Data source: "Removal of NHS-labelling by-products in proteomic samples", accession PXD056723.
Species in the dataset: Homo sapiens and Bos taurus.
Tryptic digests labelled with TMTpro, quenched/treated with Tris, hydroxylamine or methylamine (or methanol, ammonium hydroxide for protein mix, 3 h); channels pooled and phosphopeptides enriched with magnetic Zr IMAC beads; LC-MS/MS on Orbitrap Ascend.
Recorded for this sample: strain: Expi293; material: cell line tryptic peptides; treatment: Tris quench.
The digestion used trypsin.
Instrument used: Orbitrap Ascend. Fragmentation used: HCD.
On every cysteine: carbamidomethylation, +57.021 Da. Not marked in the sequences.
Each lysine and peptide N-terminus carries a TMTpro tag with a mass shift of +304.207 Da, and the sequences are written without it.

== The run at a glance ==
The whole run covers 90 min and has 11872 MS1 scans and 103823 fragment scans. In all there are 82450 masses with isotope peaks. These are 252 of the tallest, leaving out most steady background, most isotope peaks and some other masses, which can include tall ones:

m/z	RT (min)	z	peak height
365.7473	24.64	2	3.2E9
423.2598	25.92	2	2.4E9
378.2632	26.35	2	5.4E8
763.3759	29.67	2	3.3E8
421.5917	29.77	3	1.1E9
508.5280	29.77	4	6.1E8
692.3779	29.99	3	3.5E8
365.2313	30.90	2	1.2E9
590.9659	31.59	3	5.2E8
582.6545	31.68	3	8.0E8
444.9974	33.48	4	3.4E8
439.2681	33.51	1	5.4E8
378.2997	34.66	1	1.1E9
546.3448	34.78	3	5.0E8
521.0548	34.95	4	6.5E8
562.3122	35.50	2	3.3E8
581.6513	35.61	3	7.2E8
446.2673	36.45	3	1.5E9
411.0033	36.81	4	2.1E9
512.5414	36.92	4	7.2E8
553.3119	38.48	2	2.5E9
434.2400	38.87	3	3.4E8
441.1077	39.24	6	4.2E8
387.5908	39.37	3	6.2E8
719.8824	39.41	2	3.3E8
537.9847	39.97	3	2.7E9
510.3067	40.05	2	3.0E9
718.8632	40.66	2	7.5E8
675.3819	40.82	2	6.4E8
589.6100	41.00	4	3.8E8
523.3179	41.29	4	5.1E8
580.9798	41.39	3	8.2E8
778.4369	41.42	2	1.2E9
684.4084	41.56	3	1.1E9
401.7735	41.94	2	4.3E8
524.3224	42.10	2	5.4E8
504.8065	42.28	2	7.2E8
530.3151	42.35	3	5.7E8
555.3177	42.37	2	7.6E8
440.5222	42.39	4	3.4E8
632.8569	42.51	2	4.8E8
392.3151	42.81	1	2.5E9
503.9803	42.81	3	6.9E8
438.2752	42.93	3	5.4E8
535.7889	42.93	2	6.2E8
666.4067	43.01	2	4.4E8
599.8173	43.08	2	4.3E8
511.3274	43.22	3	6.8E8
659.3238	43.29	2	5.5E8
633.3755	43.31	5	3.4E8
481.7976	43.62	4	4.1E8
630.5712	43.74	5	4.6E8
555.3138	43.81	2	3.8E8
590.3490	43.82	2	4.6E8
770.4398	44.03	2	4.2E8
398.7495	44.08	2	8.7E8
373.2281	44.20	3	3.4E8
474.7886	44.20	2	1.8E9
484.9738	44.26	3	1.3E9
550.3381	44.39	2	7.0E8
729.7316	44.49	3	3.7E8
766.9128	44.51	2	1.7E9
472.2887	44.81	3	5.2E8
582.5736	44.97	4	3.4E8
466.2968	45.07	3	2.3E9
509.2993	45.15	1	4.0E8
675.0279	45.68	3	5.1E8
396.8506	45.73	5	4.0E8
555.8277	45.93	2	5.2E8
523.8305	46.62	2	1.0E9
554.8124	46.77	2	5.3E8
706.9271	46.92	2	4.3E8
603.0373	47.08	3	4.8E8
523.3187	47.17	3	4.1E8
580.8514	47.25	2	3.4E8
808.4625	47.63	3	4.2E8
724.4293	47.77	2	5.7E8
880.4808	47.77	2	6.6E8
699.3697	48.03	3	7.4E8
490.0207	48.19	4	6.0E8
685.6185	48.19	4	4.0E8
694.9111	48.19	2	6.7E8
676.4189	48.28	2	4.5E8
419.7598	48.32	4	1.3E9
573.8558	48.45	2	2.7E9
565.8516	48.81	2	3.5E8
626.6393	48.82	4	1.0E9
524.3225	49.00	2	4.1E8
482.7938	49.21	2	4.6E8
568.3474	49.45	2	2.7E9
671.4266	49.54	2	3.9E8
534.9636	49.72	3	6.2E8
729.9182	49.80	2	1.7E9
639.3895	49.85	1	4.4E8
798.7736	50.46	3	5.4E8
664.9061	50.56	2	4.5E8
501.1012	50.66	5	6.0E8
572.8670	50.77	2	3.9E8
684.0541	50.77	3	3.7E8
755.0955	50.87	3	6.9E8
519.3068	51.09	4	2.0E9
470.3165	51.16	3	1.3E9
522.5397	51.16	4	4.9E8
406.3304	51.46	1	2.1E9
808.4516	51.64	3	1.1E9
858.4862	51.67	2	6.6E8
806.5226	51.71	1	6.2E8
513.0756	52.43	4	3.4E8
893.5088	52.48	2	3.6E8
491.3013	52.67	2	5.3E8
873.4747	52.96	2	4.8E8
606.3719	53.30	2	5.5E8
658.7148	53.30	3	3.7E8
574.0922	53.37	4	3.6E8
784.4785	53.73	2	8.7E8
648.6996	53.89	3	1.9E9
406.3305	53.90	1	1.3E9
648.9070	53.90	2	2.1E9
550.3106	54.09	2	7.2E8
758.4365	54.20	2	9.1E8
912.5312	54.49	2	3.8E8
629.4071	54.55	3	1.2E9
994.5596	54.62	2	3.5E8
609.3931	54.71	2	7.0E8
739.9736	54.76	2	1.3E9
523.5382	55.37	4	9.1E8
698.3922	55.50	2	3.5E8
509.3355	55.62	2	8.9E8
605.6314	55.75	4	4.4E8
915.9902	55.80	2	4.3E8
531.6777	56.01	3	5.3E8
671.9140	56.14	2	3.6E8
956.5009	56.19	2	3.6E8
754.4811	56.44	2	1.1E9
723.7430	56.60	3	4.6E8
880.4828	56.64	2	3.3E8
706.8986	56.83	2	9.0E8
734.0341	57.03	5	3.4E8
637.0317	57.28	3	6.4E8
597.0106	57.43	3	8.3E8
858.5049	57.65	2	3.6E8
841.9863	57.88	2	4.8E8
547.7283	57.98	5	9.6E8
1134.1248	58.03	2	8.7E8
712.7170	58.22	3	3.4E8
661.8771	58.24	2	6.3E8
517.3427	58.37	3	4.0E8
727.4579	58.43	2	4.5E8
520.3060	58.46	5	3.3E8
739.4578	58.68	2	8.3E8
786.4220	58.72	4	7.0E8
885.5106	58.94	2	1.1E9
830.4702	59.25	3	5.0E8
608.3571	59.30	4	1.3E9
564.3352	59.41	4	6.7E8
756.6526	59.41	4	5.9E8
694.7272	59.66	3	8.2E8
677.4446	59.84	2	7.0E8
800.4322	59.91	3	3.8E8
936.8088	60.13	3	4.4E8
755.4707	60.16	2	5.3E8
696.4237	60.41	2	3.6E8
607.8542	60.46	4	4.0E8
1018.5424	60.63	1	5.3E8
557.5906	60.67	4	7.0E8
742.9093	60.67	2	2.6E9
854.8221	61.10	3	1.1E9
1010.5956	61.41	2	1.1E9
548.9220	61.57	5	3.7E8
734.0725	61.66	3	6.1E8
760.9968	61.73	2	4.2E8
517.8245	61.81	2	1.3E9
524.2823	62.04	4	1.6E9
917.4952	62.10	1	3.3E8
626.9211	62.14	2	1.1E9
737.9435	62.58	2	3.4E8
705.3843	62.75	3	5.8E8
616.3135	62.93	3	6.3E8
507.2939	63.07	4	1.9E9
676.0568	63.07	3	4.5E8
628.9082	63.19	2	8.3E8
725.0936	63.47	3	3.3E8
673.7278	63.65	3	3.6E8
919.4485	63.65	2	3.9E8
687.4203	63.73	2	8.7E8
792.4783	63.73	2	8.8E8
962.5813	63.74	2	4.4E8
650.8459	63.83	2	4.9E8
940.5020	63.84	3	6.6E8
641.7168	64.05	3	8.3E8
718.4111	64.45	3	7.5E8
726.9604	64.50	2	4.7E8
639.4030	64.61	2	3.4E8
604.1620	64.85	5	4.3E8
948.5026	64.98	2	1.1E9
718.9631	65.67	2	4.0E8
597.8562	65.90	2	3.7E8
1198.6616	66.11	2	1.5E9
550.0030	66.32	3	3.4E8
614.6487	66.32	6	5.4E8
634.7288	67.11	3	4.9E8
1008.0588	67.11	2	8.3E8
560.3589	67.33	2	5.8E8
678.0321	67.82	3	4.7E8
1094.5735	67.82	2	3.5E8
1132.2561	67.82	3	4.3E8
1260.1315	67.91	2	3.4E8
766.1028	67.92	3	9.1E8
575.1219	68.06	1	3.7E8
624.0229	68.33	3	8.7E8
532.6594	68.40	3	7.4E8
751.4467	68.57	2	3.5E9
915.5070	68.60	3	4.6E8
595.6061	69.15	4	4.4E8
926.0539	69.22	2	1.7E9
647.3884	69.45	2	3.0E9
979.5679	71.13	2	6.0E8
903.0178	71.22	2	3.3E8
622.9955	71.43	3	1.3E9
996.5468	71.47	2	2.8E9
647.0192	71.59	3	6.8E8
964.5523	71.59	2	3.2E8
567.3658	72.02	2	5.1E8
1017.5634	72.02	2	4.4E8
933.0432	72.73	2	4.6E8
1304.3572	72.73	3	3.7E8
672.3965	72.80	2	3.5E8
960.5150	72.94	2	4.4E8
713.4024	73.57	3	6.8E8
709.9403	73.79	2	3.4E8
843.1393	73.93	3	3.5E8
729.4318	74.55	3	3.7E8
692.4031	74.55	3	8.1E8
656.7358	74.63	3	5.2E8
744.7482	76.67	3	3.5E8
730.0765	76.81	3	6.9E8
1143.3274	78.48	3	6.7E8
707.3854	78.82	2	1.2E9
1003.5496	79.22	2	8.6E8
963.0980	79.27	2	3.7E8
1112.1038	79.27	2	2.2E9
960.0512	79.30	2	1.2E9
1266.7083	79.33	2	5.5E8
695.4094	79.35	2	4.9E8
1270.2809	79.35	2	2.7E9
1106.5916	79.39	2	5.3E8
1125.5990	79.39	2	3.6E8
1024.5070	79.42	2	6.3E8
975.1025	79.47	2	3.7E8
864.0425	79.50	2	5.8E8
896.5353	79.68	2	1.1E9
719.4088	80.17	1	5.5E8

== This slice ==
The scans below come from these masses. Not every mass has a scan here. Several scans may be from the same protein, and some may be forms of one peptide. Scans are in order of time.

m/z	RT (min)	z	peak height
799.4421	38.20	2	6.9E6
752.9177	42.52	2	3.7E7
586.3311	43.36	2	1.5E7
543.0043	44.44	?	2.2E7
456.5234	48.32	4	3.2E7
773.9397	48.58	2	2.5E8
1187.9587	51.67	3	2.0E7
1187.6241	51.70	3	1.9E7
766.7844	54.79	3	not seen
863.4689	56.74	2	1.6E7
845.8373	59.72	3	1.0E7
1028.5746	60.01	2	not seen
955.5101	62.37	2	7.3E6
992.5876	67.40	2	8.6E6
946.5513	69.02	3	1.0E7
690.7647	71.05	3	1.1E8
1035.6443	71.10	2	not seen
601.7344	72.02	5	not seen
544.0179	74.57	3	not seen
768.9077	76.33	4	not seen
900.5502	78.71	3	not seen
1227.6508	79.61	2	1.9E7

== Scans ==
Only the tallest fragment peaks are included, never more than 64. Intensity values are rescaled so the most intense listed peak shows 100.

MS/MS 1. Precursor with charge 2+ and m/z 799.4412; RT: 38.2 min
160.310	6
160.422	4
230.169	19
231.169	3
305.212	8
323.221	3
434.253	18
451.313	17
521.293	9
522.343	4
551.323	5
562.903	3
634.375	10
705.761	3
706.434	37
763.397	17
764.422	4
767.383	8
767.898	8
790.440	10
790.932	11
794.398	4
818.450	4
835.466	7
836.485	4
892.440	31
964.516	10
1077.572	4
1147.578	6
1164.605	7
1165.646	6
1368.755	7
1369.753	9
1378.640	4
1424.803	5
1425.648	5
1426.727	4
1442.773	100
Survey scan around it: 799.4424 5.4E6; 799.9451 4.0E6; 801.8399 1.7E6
Putative IDs: {"ESIEEPSAK": "99%"}
Fragment assignments: tag ion 305.212, b1 434.253, y1 451.313, b2 521.293, y2 522.343, b3 634.375, y4 706.434, b4 763.397, precursor-H2O++ 790.440, precursor-NH3++ 790.932, y5-NH3 818.450, y5 835.466, b5 892.440, y6 964.516, b8 1147.578

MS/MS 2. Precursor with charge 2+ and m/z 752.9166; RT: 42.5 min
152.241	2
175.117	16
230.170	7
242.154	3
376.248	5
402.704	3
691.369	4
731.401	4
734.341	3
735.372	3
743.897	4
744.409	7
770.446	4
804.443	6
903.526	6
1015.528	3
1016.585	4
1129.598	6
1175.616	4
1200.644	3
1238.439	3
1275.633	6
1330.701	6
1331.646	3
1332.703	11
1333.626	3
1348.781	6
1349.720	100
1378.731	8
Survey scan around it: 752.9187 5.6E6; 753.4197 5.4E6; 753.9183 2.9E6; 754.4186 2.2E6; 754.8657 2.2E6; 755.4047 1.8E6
Putative IDs: {"ANSNLVLQADR": "85%"}
Fragment assignments: y1 175.117, b1 376.248, b4 691.369, precursor-NH3++ 744.409, b5 804.443, b6 903.526, y9 1015.528, b7 1016.585, y10 1129.598, b10 1330.701

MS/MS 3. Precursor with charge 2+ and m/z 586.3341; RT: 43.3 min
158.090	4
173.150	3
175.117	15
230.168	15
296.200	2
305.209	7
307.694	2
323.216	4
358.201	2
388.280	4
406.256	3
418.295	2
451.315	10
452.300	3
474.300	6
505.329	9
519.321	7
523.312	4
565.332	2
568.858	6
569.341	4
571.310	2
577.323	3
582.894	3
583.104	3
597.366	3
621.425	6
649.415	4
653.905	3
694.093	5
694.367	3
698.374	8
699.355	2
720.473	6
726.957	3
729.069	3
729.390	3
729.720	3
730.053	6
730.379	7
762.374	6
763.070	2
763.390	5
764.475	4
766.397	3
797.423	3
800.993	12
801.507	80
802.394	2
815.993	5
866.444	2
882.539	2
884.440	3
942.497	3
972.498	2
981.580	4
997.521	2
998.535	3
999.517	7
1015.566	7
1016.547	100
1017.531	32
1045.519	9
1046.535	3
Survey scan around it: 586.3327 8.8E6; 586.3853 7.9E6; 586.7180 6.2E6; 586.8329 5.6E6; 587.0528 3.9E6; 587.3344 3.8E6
Putative IDs: {"TYEVSLR": "65%"}
Fragment assignments: y1-NH3 158.090, y1 175.117, tag ion 305.209, y3-NH3 358.201, b1 406.256, y4 474.300, precursor-H2O++ 577.323, y6 766.397, b4 797.423, b5-H2O 866.444, b5 884.440, b6 997.521

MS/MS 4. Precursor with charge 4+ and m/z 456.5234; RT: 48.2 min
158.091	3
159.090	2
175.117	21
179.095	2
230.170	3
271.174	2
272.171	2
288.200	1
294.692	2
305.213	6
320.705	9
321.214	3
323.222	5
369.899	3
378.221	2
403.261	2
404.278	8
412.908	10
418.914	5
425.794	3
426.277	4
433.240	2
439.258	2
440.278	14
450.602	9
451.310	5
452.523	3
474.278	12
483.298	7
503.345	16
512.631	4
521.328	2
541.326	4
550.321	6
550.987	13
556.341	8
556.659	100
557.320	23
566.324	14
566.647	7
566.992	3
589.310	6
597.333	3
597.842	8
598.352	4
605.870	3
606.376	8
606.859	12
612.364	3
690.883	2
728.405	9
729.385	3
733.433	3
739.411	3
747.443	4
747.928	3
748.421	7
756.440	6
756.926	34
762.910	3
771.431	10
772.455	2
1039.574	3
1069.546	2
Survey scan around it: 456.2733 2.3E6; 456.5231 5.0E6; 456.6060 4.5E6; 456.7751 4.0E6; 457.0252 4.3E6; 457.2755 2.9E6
Putative IDs: {"KNNLRDWLR": "99%"}
Fragment assignments: y1-NH3 158.091, immonium W 159.090, y1 175.117, y2-NH3 271.174, y2 288.200, tag ion 305.213, b2++ 426.277, b6+++ 450.602, y3 474.278, b3++ 483.298, b7+++ 512.631, b8+++ 550.321, y4 589.310, y8-NH3 1069.546

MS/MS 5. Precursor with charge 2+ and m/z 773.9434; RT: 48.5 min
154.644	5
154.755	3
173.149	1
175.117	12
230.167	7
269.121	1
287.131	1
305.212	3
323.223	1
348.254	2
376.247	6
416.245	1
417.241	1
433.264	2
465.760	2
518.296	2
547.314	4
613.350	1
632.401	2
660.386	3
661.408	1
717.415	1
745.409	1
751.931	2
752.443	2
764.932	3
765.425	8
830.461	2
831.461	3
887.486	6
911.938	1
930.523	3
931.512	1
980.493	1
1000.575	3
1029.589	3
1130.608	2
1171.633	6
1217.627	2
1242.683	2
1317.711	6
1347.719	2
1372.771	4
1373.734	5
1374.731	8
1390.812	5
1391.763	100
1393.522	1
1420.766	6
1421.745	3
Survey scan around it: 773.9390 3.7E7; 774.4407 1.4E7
Putative IDs: {"AGNLGGGVVTIER": "99%"}
Fragment assignments: y1 175.117, y2-NH3 287.131, tag ion 305.212, a1 348.254, b1 376.247, y3 417.241, b2 433.264, y4 518.296, b3 547.314, a4 632.401, b4 660.386, b5 717.415, precursor-H2O++ 764.932, precursor-NH3++ 765.425, y8 830.461, b7 831.461, y9 887.486, b8 930.523, y10 1000.575, b9 1029.589, y12 1171.633, b12 1372.771

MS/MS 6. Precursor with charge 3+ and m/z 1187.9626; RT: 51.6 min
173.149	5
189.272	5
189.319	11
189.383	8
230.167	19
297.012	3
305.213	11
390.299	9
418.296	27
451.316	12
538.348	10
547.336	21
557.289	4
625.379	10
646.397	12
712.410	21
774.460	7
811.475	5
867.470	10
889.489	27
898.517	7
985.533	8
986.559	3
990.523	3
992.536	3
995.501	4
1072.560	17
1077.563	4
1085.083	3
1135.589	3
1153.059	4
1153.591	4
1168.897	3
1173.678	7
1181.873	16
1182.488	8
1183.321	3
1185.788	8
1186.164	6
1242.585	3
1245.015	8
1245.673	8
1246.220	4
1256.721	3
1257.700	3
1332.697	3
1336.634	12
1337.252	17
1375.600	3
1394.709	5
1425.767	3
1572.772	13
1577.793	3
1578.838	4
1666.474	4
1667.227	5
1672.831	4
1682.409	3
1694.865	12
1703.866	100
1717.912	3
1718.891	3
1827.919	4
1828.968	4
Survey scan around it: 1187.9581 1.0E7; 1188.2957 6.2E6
Putative IDs: {"IEVQDTSGGTTALRPSASTQALSSSVSSSK with an M+1 precursor": "60%", "IEVQDTSGGTTALRPSASTQ[Deamidated]ALSSSVSSSK": "20%"}
The 1 Da shift has two readings: isotope or deamidation.
Fragment assignments under the best match: tag ion 305.213, a1 390.299, b1 418.296, y1 451.316, y2 538.348, b2 547.336, y3 625.379, b3 646.397, y4 712.410, b4 774.460, y5 811.475, b14++ 867.470, b5 889.489, y6 898.517, y7 985.533, b6 990.523, y17++ 992.536, y8 1072.560, b7 1077.563, b13 1577.793, y16 1827.919

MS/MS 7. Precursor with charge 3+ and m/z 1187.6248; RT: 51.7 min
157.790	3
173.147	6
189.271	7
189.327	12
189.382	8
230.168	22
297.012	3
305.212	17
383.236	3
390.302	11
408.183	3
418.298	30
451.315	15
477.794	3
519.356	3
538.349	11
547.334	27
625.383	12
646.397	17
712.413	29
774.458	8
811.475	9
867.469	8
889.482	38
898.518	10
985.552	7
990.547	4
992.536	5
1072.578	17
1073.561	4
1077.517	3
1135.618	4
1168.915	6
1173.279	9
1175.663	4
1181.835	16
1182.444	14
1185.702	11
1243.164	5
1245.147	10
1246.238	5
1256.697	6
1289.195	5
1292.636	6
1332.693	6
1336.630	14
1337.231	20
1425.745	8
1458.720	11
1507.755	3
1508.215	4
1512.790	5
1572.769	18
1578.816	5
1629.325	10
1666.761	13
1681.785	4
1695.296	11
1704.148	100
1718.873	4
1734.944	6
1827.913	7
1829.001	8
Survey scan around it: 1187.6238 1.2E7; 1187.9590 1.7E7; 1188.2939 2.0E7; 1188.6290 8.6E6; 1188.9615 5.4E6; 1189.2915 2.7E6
Putative IDs: {"IEVQDTSGGTTALRPSASTQALSSSVSSSK": "99%"}
Fragment assignments: tag ion 305.212, a1 390.302, b1 418.298, y1 451.315, a2 519.356, y2 538.349, b2 547.334, y3 625.383, b3 646.397, y4 712.413, b4 774.458, y5 811.475, b14++ 867.469, b5 889.482, y6 898.518, y7 985.552, b6 990.547, y17++ 992.536, y8 1072.578, b22++ 1245.147, y10 1256.697, y28++ 1507.755

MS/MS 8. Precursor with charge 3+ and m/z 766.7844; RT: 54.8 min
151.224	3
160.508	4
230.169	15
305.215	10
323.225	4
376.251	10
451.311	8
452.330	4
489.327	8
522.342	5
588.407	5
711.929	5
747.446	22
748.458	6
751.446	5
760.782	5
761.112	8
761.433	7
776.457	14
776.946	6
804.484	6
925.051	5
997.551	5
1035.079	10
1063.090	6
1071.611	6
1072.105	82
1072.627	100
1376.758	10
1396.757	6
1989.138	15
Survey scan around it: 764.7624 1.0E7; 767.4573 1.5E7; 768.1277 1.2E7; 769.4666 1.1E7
Putative IDs: {"ALVSEWKEPQAK": "99%"}
Fragment assignments: tag ion 305.215, b1 376.251, y1 451.311, b2 489.327, b3 588.407, b7++ 711.929, precursor-H2O+++ 760.782, precursor-NH3+++ 761.112, b8++ 776.457, b5 804.484

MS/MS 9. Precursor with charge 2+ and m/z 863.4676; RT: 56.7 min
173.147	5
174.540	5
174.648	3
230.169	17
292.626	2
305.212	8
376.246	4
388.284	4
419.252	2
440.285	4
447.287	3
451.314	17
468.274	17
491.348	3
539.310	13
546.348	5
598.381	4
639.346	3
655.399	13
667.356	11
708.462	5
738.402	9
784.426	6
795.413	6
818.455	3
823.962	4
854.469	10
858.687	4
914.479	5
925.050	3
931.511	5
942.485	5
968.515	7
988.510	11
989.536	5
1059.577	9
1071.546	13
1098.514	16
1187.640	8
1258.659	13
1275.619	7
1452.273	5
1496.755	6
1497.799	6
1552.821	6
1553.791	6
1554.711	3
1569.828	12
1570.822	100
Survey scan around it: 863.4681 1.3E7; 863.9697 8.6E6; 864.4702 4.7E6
Putative IDs: {"YAQAGFEGFK": "99%"}
Fragment assignments: tag ion 305.212, a1 440.285, y1 451.314, b1 468.274, b2 539.310, y2 598.381, y3 655.399, b3 667.356, b4 738.402, b5 795.413, precursor-H2O++ 854.469, y5-NH3 914.479, y5 931.511, b6 942.485, y7 1059.577, b7 1071.546, y8 1187.640, y9 1258.659, b9 1275.619

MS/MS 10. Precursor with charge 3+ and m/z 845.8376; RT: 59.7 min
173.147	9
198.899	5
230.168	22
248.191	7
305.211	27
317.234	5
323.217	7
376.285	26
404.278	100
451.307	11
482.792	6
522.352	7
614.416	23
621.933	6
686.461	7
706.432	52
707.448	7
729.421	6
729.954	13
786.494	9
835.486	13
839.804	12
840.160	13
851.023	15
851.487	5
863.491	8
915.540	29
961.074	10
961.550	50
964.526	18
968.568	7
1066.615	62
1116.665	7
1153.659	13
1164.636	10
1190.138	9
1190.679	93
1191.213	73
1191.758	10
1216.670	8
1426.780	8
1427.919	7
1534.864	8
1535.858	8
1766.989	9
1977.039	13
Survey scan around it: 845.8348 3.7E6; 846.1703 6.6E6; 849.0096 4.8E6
Compared with scan 1, the neutral mass is about 937.62 Da heavier. Recurring here: scan 1's y2, y4, y5 and y6.
Putative IDs: {"VPIPVKESIEEPSAK": "99%"}
Fragment assignments: tag ion 305.211, a1 376.285, b1 404.278, y2 522.352, b3 614.416, b6++ 621.933, y4 706.432, b8++ 729.954, b9++ 786.494, y5 835.486, precursor-NH3+++ 840.160, b10++ 851.023, y10++ 863.491, b11++ 915.540, y12++ 961.550, y6 964.526, y14++ 1066.615, y8 1164.636

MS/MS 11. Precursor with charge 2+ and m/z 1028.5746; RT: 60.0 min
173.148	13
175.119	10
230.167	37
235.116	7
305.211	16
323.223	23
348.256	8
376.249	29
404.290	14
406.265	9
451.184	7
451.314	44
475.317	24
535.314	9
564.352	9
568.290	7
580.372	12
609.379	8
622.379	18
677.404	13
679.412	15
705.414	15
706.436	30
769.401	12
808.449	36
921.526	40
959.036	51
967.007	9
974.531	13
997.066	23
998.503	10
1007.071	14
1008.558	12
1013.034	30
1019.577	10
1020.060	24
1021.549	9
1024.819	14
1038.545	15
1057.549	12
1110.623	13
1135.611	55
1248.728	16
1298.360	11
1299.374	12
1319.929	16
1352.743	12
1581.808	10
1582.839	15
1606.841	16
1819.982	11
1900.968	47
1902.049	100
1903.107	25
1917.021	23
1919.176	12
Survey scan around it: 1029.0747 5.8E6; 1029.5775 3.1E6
Putative IDs: {"AVFGELPSGGGTVEK": "99%"}
Fragment assignments: tag ion 305.211, a1 348.256, b1 376.249, y1 451.314, b2 475.317, y2 580.372, b3 622.379, b4 679.412, b5 808.449, b6 921.526, precursor-H2O++ 1019.577, precursor-NH3++ 1020.060, y8-NH3 1021.549, y9 1135.611, y10 1248.728, y13 1581.808

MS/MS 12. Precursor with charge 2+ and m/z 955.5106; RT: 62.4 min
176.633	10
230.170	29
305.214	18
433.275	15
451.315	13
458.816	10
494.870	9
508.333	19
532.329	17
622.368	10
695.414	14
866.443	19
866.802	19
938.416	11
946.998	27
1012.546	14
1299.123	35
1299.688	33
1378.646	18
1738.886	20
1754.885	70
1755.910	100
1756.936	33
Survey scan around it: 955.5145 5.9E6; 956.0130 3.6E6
Putative IDs: {"GAVYSMVEFNGK": "90%"}
Fragment assignments: tag ion 305.214, b2 433.275, y1 451.315, y2 508.333, b4 695.414, precursor-NH3++ 946.998, b7 1012.546

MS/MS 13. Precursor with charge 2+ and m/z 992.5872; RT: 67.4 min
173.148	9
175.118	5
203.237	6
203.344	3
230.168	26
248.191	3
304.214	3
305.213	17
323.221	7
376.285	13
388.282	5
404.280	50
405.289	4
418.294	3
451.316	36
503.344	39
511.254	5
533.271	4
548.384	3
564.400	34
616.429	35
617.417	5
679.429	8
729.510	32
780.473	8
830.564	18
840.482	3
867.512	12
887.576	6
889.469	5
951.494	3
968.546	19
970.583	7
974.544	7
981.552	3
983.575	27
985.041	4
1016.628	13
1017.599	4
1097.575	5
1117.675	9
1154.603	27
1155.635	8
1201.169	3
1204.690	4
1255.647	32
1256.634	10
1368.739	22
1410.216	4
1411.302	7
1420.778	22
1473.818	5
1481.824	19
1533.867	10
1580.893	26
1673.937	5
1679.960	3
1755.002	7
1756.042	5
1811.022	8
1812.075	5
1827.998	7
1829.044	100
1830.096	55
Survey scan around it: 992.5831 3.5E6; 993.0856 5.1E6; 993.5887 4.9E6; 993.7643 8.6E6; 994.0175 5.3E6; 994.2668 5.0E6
Putative IDs: {"VVLLTGETSTDLK": "99%"}
Fragment assignments: tag ion 305.213, a1 376.285, b1 404.280, y1 451.316, b2 503.344, y2 564.400, b3 616.429, y3 679.429, b4 729.510, y4 780.473, b5 830.564, y5 867.512, b6 887.576, y6 968.546, precursor-H2O++ 983.575, b7 1016.628, y7 1097.575, b8 1117.675, y8 1154.603, b9 1204.690, y9 1255.647, y10 1368.739, b11 1420.778, y11 1481.824, b12 1533.867, y12 1580.893

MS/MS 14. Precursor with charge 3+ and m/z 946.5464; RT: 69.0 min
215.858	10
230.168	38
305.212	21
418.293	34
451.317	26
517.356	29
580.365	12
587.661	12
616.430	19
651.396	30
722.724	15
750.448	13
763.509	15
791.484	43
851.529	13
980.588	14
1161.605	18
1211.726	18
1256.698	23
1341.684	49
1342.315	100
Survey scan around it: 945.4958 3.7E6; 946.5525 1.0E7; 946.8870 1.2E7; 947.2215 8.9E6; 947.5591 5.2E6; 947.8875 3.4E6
Putative IDs: {"IVVFQYSDGKLQTVAEK": "99%"}
Fragment assignments: tag ion 305.212, b1 418.293, y1 451.317, y2 580.365, b3 616.430, y3 651.396, b4 763.509, y9++ 791.484, y5 851.529, b8 1256.698

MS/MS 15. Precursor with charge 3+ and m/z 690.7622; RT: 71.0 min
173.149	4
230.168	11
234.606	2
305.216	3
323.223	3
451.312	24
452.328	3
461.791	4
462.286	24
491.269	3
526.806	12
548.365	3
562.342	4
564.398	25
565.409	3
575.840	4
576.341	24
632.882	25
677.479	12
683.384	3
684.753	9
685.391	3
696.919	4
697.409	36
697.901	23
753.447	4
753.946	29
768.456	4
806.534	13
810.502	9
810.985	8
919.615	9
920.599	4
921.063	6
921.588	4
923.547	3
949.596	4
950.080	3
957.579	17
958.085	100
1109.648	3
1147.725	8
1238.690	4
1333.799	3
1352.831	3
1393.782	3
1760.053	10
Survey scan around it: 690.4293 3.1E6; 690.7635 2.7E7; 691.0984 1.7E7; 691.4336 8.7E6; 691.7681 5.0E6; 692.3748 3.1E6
Putative IDs: {"KADEVLEILK": "99%"}
Fragment assignments: y1 451.312, b3++ 462.286, b4++ 526.806, y2 564.398, b5++ 576.341, b6++ 632.882, y3 677.479, precursor-H2O+++ 684.753, b7++ 697.409, b8++ 753.946, y4 806.534, b9++ 810.502, y5 919.615, y7 1147.725, y9 1333.799, b7 1393.782

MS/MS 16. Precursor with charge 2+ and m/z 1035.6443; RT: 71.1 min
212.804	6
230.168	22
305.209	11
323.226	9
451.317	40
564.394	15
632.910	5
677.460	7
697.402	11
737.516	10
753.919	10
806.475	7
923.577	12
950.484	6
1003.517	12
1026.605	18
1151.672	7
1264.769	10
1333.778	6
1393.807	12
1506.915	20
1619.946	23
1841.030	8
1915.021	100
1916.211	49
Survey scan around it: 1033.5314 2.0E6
The same neutral mass as scan 15, at another charge and at about the same time. Recurring here: that scan's b7, b7++, y1, y2 and y9.
Putative IDs: {"KADEVLEILK": "99%"}
Fragment assignments: tag ion 305.209, y1 451.317, y2 564.394, b7++ 697.402, b1 737.516, b3 923.577, b5 1151.672, b6 1264.769, y9 1333.778, b7 1393.807, b8 1506.915, b9 1619.946

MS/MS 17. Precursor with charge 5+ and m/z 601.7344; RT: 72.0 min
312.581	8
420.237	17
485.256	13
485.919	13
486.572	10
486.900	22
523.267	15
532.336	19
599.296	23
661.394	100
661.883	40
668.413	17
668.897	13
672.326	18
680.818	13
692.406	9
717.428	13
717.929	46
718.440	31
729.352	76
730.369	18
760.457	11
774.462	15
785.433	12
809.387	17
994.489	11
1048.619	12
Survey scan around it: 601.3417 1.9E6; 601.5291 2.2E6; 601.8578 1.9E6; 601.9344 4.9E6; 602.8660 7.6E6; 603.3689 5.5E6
Putative IDs: {"NLELKDLLPYGFAIHHAGMTR": "90%"}
Fragment assignments: y13+++ 486.572, b2 532.336, y11++ 599.296, b6++ 661.394, y6 672.326, y12++ 680.818, b7++ 717.929, y13++ 729.352, b4 774.462, y7 809.387

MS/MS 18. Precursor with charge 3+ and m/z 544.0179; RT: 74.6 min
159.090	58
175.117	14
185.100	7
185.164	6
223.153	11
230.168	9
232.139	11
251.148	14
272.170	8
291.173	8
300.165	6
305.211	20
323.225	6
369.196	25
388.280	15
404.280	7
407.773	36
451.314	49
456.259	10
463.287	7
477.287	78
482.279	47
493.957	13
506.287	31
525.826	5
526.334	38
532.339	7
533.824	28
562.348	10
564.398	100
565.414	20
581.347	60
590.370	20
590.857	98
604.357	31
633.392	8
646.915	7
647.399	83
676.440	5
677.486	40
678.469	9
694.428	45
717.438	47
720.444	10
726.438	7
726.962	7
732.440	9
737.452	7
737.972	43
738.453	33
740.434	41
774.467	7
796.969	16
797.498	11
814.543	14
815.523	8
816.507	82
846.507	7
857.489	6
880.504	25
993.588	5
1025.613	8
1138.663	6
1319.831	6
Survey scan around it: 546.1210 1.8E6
Putative IDs: {"VAELVHILK": "99%"}
Fragment assignments: tag ion 305.211, b1 404.280, y4++ 407.773, y1 451.314, b6++ 477.287, b7++ 533.824, y2 564.398, b8++ 590.370, b3 604.357, y3 677.486, b4 717.438, y4 814.543, precursor++ 815.523, b5 816.507
Probably co-isolated: NSLKELWLVIHGR/4 at m/z 544.08, with y1 175.117, y2 232.139, y3 369.196, y4 482.279, b2 506.287, y5 581.347, y6 694.428, y7 880.504, y8 993.588

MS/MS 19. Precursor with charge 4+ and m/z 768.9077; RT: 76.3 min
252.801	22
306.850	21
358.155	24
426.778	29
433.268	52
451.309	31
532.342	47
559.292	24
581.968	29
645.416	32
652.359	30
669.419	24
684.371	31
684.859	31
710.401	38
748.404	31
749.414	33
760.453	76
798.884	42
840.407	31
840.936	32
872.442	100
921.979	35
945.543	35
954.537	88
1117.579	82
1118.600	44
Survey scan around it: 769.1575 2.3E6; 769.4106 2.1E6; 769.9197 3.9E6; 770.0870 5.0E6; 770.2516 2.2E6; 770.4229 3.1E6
Putative IDs: {"QVLDLEDLVFTQGSHFM[Oxidation]ANKR": "90%"}
Fragment assignments: b1 433.268, b2 532.342, y12+++ 581.968, b3 645.416, y9-CH4SO++ 652.359, y9++ 684.371, y10++ 748.404, b4 760.453, y12++ 872.442, y13++ 921.979

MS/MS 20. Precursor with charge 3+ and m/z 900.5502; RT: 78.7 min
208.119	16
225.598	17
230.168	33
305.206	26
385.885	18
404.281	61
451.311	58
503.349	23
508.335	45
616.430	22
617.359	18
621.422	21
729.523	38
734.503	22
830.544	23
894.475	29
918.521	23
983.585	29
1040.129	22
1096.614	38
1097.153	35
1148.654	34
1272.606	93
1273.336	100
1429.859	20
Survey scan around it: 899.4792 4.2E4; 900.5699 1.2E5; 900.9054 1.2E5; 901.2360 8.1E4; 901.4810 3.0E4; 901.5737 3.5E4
Relative to scan 13, this peptide measures about 715.47 Da heavier. Recurring here: that scan's b1, b2, b3, b4 and y1.
Putative IDs: {"VVLLTGETSTDLKLLGK": "99%"}
Fragment assignments: b1 404.281, y1 451.311, b2 503.349, y2 508.335, b3 616.430, y3 621.422, b4 729.523, y4 734.503, b13++ 983.585, b14++ 1040.129

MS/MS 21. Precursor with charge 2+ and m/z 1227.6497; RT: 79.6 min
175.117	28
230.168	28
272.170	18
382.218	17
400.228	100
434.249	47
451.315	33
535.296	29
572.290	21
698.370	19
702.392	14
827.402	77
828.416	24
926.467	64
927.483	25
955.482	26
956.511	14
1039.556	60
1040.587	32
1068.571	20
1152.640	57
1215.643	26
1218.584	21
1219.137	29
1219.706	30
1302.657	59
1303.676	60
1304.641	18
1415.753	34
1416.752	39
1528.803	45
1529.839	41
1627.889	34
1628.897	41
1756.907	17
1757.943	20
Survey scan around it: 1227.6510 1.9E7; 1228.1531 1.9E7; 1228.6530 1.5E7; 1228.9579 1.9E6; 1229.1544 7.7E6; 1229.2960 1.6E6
Putative IDs: {"ETYEVLLSFIQAALGDQPR": "99%"}
Fragment assignments: y1 175.117, y2 272.170, y3-H2O 382.218, y3 400.228, b1 434.249, b2 535.296, b3 698.370, b4 827.402, b5 926.467, y9 955.482, b6 1039.556, y10 1068.571, b7 1152.640, y11 1215.643, precursor-NH3++ 1219.137, y12 1302.657, y13 1415.753, y13 isotope 1416.752, b11 1627.889, b11 isotope 1628.897

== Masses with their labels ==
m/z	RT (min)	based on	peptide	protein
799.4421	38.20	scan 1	ESIEEPSAK	SNRNP200
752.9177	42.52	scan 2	ANSNLVLQADR	SNRNP200
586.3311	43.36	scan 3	TYEVSLR (uncertain)	DDB1, if the peptide is right
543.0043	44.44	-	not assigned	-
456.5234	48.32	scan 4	KNNLRDWLR	RPL22 (or a close relative)
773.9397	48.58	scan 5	AGNLGGGVVTIER	RPL22
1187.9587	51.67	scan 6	IEVQDTSGGTTALRPSASTQALSSSVSSSK with an M+1 precursor (uncertain)	DDB1
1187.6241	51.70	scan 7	IEVQDTSGGTTALRPSASTQALSSSVSSSK	DDB1
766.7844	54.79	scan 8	ALVSEWKEPQAK	DDB1
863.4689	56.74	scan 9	YAQAGFEGFK	SNRNP200
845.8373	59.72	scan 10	VPIPVKESIEEPSAK	SNRNP200
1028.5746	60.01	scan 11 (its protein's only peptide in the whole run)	AVFGELPSGGGTVEK	GALM (rests on one peptide)
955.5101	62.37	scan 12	GAVYSMVEFNGK	DDB1
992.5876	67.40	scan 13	VVLLTGETSTDLK	SNRNP200
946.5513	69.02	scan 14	IVVFQYSDGKLQTVAEK	DDB1
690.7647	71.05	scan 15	KADEVLEILK	SNRNP200
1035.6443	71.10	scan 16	KADEVLEILK	SNRNP200
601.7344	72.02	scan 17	NLELKDLLPYGFAIHHAGMTR	SNRNP200
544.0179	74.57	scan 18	VAELVHILK	DDX28
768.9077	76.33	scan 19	QVLDLEDLVFTQGSHFM[Oxidation]ANKR	SNRNP200
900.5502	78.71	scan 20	VVLLTGETSTDLKLLGK	SNRNP200
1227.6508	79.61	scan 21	ETYEVLLSFIQAALGDQPR	SNRNP200

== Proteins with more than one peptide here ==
- Scans 1, 2, 9, 10, 13, 15, 16, 17, 19, 20 and 21: 10 peptides of U5 small nuclear ribonucleoprotein 200 kDa helicase (SNRNP200, O75643). These scans cover residues 15-25, 111-129, 285-294, 407-427, 470-479, 771-791, 1044-1058 and 1405-1421 of its 2136 residues.
- Scans 4 and 5: 2 peptides of Large ribosomal subunit protein eL22 (RPL22, P35268). These scans cover residues 53-65 and 93-101 of its 128 residues. 1 of the peptides could also come from a close relative.
- Scans 6, 7, 8, 12 and 14: 4 peptides of DNA damage-binding protein 1 (DDB1, Q16531). These scans cover residues 485-496, 740-769, 848-864 and 868-879 of its 1140 residues. Scan 3 may belong here too.